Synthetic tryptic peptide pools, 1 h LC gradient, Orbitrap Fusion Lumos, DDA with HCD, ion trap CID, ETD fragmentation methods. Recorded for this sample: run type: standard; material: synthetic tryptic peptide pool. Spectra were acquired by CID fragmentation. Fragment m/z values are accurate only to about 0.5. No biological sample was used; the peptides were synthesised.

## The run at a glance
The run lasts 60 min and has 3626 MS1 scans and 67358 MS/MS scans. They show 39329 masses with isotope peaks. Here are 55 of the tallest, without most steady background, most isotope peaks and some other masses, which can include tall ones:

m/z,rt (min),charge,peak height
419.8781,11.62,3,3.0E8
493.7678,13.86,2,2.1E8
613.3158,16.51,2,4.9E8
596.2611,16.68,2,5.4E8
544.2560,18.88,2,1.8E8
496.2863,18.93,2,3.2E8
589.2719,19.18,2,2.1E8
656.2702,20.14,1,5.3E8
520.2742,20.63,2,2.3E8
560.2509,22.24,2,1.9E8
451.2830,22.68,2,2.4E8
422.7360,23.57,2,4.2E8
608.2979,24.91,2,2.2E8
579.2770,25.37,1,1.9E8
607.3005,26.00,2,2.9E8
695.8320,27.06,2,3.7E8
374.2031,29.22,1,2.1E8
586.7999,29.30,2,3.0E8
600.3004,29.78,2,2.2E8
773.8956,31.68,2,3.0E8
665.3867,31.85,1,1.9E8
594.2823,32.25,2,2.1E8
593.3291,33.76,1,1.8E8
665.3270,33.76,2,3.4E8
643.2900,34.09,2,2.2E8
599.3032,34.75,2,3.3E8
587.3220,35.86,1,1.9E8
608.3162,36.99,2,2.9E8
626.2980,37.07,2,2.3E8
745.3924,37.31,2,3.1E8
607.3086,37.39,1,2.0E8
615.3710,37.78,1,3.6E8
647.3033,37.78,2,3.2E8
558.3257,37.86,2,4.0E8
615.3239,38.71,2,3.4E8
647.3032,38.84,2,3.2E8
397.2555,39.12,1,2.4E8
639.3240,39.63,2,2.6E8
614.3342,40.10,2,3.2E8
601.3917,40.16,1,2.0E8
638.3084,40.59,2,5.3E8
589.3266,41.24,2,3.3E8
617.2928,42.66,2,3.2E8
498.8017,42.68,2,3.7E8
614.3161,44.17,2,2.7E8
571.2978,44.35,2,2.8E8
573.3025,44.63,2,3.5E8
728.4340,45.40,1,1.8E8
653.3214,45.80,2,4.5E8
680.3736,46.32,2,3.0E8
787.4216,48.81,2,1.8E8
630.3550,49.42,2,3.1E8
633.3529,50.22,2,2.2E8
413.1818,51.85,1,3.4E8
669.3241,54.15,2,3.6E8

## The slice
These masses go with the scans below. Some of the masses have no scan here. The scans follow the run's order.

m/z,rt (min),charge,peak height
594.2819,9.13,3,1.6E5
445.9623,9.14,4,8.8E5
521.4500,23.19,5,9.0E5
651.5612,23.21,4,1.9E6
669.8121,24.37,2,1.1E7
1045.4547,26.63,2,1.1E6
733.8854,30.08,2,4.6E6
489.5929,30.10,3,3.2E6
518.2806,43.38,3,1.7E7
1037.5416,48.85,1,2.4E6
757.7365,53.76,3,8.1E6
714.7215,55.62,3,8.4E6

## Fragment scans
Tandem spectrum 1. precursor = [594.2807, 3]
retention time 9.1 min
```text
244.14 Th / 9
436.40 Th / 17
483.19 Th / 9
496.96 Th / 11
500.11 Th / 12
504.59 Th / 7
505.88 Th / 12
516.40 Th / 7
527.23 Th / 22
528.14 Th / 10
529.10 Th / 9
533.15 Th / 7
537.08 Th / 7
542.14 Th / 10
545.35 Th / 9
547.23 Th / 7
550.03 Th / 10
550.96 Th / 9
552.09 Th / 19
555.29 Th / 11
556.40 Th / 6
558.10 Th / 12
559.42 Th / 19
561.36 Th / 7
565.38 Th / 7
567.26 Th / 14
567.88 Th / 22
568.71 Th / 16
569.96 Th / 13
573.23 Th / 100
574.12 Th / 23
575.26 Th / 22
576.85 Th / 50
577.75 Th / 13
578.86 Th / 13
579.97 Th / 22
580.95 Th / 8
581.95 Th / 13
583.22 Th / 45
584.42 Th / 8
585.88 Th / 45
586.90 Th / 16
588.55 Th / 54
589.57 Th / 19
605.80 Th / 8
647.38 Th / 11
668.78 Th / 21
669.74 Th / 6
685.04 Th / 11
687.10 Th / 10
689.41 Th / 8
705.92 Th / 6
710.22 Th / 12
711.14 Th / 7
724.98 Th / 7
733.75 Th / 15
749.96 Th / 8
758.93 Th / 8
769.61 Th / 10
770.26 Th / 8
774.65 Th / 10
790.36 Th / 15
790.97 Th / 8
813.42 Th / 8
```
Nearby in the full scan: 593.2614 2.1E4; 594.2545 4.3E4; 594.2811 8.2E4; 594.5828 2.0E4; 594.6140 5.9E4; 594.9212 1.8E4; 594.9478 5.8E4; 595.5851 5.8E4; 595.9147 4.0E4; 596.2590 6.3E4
Plausible peptides:
1. SDLEKHAESHM[Oxidation]QQPK, 0.99
Ions assigned:
- 244.14: y2
- 436.40: y7^2
- 500.11: y4
- 555.29: b5-H2O
- 565.38: y14^3
- 567.88: b10^2
- 573.23: b5
- 574.12: b5+i
- 588.55: p-H2O^3
- 647.38: y5
- 668.78: y11^2
- 710.22: b6
- 711.14: b6+i
- 769.61: b13^2

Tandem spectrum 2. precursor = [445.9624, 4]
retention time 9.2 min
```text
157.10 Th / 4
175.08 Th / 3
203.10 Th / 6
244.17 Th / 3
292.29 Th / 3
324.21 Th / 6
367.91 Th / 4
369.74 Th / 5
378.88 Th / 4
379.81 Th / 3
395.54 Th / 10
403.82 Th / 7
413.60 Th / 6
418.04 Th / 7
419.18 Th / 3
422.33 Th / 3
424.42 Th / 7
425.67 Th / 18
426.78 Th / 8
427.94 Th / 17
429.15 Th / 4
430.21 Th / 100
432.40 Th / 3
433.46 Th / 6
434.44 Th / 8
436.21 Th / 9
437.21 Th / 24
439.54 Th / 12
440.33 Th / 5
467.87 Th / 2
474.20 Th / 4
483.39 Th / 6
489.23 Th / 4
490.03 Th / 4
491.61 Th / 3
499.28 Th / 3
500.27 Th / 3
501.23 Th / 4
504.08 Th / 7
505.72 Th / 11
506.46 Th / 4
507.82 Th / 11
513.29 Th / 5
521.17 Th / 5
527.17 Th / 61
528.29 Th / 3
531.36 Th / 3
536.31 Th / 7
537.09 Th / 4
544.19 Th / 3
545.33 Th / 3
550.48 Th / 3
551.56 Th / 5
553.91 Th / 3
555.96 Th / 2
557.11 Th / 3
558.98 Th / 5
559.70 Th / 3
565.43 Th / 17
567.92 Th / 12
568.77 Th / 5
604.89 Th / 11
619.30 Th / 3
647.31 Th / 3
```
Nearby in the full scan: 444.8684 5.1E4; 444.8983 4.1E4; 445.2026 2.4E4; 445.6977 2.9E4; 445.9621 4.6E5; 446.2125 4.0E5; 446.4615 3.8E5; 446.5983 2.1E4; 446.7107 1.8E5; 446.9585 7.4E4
The same neutral mass as scan 1, at another charge and at about the same time. Recurring here: that scan's b10^2, y2, y4, y5, y7^2 and y14^3.
Plausible peptides:
1. SDLEKHAESHM[Oxidation]QQPK, 0.99
Ions assigned:
- 203.10: b2
- 244.17: y2
- 436.21: y7^2
- 500.27: y4
- 527.17: y13^3
- 565.43: y14^3
- 567.92: b10^2
- 604.89: y10^2
- 647.31: y5

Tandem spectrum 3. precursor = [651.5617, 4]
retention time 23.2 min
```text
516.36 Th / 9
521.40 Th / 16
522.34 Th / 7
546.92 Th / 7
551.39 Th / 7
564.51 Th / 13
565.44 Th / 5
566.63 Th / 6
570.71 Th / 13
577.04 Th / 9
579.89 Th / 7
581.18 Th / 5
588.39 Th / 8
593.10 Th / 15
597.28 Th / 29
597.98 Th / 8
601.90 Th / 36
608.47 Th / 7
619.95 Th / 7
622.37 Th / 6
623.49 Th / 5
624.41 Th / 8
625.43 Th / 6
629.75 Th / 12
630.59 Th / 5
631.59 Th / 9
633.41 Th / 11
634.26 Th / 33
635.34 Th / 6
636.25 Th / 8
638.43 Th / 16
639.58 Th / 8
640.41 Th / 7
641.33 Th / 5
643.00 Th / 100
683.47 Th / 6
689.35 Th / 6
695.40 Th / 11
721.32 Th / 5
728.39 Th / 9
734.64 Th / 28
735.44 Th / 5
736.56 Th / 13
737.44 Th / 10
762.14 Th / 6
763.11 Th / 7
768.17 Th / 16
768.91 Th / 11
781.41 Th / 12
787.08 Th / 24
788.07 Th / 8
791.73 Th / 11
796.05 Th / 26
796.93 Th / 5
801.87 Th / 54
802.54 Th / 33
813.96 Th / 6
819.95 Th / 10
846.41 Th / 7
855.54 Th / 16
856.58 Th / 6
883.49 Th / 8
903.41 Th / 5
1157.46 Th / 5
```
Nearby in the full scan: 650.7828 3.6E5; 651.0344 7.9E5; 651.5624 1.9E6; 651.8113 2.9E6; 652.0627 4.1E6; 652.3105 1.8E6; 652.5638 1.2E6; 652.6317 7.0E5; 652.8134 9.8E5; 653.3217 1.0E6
Plausible peptides:
1. SLTTHQIIHTGEKPYTC[Carbamidomethyl]DVC[Carbamidomethyl]DK, 0.99
Ions assigned:
- 516.36: b9^2
- 521.40: y4
- 636.25: y5
- 734.64: y18^3
- 736.56: y12^2
- 768.17: y19^3
- 781.41: b7
- 787.08: y13^2
- 801.87: y20^3
- 819.95: b21^3
- 855.54: y14^2
- 1157.46: y9

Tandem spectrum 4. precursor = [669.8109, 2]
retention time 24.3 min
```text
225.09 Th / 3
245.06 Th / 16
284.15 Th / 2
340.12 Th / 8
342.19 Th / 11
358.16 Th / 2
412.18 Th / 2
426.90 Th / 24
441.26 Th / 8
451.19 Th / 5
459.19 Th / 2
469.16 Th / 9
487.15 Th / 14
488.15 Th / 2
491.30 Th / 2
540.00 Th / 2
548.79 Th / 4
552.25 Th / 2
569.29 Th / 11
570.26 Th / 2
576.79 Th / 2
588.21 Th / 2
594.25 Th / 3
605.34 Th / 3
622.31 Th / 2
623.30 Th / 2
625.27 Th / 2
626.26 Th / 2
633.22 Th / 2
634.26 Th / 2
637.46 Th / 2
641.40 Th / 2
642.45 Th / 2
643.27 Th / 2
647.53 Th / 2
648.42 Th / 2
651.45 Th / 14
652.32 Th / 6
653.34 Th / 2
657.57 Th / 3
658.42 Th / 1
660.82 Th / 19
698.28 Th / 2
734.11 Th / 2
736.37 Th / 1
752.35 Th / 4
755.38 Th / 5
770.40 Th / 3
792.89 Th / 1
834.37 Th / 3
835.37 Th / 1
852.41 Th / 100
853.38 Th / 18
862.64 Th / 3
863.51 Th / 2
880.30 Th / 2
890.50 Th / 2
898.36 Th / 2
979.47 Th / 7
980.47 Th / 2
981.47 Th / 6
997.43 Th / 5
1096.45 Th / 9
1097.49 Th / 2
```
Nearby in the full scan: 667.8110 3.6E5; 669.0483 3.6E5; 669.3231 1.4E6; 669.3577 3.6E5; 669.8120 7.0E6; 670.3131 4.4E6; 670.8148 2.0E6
Plausible peptides:
1. ELDEPGEQVSVH, 0.99
Ions assigned:
- 225.09: b2-H2O
- 340.12: b3-H2O
- 342.19: y3
- 426.90: y8^2
- 441.26: y4
- 459.19: a4
- 469.16: b4-H2O
- 487.15: b4
- 488.15: b4+i
- 491.30: y9^2
- 548.79: y10^2
- 552.25: y5-NH3
- 569.29: y5
- 570.26: y5+i
- 605.34: y11^2
- 660.82: p-H2O^2
- 752.35: b7-H2O
- 755.38: y7
- 770.40: b7
- 834.37: y8-H2O
- 852.41: y8
- 853.38: y8+i
- 898.36: b8
- 979.47: b9-H2O
- 981.47: y9
- 997.43: b9
- 1096.45: y10
- 1097.49: y10+i

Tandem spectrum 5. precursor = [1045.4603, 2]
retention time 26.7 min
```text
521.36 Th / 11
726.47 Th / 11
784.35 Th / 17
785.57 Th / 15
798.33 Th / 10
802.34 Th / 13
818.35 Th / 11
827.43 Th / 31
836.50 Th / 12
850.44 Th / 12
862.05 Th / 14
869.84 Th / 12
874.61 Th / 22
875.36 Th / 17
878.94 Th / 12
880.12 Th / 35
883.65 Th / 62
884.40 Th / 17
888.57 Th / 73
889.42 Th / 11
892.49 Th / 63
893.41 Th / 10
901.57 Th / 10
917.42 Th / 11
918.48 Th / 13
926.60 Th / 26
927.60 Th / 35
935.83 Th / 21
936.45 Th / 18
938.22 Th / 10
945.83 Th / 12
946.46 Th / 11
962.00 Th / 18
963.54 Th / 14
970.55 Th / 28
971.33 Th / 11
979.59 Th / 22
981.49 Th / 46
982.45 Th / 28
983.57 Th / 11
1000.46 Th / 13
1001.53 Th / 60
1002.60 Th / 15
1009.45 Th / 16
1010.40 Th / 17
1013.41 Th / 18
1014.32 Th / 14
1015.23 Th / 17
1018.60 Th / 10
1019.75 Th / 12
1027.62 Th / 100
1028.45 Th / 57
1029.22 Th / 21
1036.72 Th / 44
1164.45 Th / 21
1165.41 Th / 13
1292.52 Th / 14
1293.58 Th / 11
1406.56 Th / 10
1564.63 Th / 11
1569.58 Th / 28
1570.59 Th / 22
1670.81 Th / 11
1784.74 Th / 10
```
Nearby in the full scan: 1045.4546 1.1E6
Plausible peptides:
1. AQDPDEGHNSIQNYTISSN, 0.99
Ions assigned:
- 521.36: y5
- 798.33: y7
- 850.44: b8
- 888.57: y16^2
- 892.49: b16^2
- 926.60: y8
- 945.83: y17^2
- 979.59: b18^2
- 1036.72: p-H2O^2
- 1164.45: b11
- 1165.41: b11+i
- 1292.52: b12
- 1293.58: b12+i
- 1406.56: b13
- 1569.58: b14
- 1570.59: b14+i
- 1670.81: b15

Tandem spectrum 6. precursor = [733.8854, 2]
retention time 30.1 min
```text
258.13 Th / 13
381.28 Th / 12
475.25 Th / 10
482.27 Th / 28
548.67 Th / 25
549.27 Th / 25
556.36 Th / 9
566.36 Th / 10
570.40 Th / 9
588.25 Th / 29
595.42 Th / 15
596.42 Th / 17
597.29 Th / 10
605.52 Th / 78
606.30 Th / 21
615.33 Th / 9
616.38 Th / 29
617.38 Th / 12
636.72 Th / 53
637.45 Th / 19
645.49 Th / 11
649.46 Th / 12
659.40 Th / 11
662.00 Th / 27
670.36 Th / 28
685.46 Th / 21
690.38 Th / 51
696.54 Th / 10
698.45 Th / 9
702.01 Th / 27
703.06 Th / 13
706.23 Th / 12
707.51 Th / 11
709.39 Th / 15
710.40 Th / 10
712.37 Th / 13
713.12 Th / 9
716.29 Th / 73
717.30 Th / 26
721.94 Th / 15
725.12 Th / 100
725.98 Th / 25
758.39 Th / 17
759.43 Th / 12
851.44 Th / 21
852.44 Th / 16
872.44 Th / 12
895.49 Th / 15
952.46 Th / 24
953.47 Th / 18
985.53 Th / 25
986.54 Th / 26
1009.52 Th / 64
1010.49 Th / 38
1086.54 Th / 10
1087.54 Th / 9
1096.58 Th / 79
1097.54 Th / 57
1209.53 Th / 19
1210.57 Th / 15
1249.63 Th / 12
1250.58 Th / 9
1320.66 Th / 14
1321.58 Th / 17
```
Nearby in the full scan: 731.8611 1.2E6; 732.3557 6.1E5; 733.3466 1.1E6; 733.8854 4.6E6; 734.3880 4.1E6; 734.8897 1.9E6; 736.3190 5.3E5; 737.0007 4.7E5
Plausible peptides:
1. SGILSGGHYITYAK, 0.99
Ions assigned:
- 258.13: b3
- 381.28: y3
- 482.27: y4
- 595.42: y5
- 605.52: y11^2
- 662.00: y12^2
- 690.38: y13^2
- 709.39: b8
- 725.12: p-H2O^2
- 758.39: y6
- 872.44: b9
- 895.49: y7
- 952.46: y8
- 953.47: y8+i
- 985.53: b10
- 1009.52: y9
- 1010.49: y9+i
- 1086.54: b11
- 1096.58: y10
- 1097.54: y10+i
- 1209.53: y11
- 1210.57: y11+i
- 1249.63: b12
- 1250.58: b12+i
- 1320.66: b13

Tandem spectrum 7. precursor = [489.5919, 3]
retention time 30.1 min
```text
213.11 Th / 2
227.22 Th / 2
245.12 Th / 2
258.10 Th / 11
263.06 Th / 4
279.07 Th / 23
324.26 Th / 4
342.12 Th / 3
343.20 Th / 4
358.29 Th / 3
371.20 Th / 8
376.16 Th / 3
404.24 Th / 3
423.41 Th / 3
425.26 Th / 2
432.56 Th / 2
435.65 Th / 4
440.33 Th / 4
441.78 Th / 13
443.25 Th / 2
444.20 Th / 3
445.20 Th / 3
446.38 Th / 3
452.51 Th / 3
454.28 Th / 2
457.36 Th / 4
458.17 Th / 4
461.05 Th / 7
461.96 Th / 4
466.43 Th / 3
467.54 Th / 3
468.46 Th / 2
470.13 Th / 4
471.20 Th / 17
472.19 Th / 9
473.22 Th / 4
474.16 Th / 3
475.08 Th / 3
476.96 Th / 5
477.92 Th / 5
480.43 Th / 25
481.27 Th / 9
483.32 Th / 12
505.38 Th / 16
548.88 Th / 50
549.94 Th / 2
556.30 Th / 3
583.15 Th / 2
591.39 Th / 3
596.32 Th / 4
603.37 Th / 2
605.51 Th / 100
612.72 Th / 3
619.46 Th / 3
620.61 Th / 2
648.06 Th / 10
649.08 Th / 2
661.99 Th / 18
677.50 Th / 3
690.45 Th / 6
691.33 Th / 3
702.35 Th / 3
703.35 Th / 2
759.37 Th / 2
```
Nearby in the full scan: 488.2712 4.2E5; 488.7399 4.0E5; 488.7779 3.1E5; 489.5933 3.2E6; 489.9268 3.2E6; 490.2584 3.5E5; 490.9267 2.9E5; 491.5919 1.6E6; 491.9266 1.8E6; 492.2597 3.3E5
Same neutral mass as scan 6, in a different charge state and at about the same time. The peaks in common include scan 6's b3, y11^2 and y12^2.
Plausible peptides:
1. SGILSGGHYITYAK, 0.90
Ions assigned:
- 258.10: b3
- 371.20: b4
- 441.78: y12^3
- 505.38: y9^2
- 548.88: y10^2
- 605.51: y11^2
- 661.99: y12^2

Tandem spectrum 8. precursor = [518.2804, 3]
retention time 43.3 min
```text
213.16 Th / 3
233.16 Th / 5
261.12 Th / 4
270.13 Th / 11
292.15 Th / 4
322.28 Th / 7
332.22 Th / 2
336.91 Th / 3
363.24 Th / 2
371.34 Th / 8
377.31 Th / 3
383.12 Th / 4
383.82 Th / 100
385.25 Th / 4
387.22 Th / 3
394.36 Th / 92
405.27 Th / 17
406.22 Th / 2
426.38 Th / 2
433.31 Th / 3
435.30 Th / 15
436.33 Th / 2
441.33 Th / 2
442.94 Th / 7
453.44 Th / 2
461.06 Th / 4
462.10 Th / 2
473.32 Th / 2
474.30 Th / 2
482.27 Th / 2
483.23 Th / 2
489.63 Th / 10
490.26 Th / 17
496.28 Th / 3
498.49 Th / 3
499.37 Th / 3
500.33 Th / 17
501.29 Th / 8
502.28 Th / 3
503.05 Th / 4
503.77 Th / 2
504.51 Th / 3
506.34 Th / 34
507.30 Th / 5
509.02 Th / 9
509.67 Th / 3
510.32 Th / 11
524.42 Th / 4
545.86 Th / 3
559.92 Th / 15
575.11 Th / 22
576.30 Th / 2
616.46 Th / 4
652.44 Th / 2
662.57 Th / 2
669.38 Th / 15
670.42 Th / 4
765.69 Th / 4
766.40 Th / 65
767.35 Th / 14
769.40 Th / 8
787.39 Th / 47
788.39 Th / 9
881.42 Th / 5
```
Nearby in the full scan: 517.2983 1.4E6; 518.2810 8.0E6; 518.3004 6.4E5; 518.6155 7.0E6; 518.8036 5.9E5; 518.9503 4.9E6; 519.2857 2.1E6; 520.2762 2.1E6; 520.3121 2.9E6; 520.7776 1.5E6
Plausible peptides:
1. PGHLLGPDPYALFR, 0.99
Ions assigned:
- 292.15: b3
- 322.28: y2
- 336.91: b7^2
- 383.82: y6^2
- 387.22: b4-H2O
- 394.36: b8^2
- 405.27: b4
- 406.22: b4+i
- 435.30: y3
- 436.33: y3+i
- 441.33: y7^2
- 442.94: b9^2
- 489.63: y8^2
- 500.33: b5-H2O
- 506.34: y4
- 507.30: y4+i
- 524.42: b10^2
- 559.92: b11^2
- 575.11: y10^2
- 616.46: b12^2
- 669.38: y5
- 670.42: y5+i
- 766.40: y6
- 767.35: y6+i
- 769.40: b8-H2O
- 787.39: b8
- 788.39: b8+i
- 881.42: y7

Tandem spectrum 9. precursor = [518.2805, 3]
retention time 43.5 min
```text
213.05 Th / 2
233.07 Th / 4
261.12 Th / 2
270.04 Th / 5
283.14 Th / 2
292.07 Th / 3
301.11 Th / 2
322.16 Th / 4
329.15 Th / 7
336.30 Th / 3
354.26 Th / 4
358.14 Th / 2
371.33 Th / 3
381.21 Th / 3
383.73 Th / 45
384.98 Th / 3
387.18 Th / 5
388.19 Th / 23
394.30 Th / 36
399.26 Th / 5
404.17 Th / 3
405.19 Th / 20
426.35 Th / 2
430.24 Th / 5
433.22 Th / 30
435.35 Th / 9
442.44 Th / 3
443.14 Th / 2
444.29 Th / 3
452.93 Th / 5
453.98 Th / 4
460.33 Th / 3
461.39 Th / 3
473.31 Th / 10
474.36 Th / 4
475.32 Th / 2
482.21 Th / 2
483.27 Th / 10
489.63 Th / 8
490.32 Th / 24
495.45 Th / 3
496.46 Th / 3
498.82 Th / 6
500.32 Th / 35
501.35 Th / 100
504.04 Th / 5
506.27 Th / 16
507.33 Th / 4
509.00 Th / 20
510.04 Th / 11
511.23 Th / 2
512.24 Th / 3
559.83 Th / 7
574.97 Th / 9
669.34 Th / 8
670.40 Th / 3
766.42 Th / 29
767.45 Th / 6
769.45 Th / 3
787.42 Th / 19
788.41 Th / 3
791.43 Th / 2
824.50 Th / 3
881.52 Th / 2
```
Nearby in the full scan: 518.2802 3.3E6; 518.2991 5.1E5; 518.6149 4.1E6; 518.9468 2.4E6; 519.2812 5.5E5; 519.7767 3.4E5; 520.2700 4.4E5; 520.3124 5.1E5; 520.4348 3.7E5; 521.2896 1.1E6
The same precursor as scan 8 and at about the same time. Recurring here: that scan's y2, y3, y4, y5, y6, y6^2, y7 and y10^2.
Plausible peptides:
1. PGHLLGPDPYALFR, 0.99
Ions assigned:
- 292.07: b3
- 322.16: y2
- 383.73: y6^2
- 387.18: b4-H2O
- 388.19: b4-NH3
- 394.30: b8^2
- 405.19: b4
- 435.35: y3
- 500.32: b5-H2O
- 506.27: y4
- 507.33: y4+i
- 559.83: b11^2
- 574.97: y10^2
- 669.34: y5
- 670.40: y5+i
- 766.42: y6
- 767.45: y6+i
- 787.42: b8
- 788.41: b8+i
- 881.52: y7

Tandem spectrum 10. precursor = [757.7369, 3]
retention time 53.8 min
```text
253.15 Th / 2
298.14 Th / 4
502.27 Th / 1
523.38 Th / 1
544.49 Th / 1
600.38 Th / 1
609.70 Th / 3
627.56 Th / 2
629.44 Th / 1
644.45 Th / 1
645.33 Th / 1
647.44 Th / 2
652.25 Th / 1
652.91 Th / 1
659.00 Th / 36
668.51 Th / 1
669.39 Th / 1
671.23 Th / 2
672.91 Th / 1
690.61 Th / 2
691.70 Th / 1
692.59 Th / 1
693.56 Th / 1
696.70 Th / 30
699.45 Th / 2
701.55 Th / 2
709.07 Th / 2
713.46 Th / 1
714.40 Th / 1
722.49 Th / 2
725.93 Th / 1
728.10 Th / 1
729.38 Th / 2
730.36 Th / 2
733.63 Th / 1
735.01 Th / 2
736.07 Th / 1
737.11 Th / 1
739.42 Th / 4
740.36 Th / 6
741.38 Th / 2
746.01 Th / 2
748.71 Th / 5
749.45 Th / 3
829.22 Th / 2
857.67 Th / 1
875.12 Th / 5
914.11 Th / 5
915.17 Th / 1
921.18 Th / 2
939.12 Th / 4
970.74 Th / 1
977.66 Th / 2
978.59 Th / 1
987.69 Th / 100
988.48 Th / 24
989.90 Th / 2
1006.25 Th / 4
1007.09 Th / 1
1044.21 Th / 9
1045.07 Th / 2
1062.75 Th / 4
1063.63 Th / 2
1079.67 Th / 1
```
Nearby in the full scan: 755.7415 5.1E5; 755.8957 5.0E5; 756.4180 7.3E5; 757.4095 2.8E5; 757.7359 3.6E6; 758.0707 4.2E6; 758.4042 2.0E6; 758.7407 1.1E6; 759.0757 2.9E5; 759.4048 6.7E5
Plausible peptides:
1. LALPGAGIPFWSHHGDAILGLE, 0.99
Ions assigned:
- 298.14: b3
- 659.00: y19^3 or y12-H2O^2
- 696.70: y20^3
- 829.22: b16^2
- 875.12: y16^2
- 939.12: y18^2
- 977.66: b19^2
- 987.69: y19^2
- 1006.25: b20^2
- 1044.21: y20^2
- 1062.75: b21^2

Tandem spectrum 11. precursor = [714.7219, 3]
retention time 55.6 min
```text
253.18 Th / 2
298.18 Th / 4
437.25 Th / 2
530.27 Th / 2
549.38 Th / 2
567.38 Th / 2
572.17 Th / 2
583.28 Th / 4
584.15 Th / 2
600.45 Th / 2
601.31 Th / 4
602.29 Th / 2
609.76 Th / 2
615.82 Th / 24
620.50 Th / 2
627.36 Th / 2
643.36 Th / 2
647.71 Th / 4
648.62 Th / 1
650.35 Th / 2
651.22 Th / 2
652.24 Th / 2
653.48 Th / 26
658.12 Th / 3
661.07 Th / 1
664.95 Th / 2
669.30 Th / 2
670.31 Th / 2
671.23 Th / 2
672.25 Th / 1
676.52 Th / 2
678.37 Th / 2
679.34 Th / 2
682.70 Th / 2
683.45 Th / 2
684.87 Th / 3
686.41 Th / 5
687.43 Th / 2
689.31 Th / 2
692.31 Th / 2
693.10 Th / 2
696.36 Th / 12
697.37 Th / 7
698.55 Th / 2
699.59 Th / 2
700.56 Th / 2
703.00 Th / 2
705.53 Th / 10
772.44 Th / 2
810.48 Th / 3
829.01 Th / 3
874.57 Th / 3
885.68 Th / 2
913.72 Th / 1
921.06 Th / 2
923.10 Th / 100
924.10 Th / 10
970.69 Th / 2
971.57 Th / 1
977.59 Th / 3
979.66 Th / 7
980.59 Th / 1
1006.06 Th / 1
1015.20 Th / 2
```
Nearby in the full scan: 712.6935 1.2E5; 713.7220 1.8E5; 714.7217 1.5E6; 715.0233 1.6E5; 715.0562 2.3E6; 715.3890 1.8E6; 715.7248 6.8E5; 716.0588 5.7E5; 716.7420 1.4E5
Compared with scan 10, this peptide measures about 129.05 Da lighter. Shared peaks include that scan's b3, b16^2 and b19^2. Shifted by that mass, divided by the ion's charge: scan 10's y16^2 to 810.48 (y15^2 here), y18^2 to 874.57 (y17^2 here), y19^2 to 923.10 (y18^2 here), y20^2 to 979.66 (y19^2 here), y20^3 to 653.48 (y19^3 here).
Plausible peptides:
1. LALPGAGIPFWSHHGDAILGL, 0.99
Ions assigned:
- 298.18: b3
- 601.31: y6
- 602.29: y6+i
- 615.82: y18^3
- 653.48: y19^3
- 810.48: y15^2
- 829.01: b16^2
- 874.57: y17^2
- 921.06: b18^2
- 923.10: y18^2
- 977.59: b19^2
- 979.66: y19^2

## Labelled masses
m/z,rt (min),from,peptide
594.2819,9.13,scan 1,SDLEKHAESHM[Oxidation]QQPK
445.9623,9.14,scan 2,SDLEKHAESHM[Oxidation]QQPK
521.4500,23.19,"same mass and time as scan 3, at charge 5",SLTTHQIIHTGEKPYTC[Carbamidomethyl]DVC[Carbamidomethyl]DK
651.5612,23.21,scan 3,SLTTHQIIHTGEKPYTC[Carbamidomethyl]DVC[Carbamidomethyl]DK
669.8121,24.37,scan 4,ELDEPGEQVSVH
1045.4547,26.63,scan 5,AQDPDEGHNSIQNYTISSN
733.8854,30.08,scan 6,SGILSGGHYITYAK
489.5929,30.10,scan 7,SGILSGGHYITYAK
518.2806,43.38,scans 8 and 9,PGHLLGPDPYALFR
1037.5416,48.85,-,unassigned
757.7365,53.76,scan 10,LALPGAGIPFWSHHGDAILGLE
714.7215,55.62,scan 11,LALPGAGIPFWSHHGDAILGL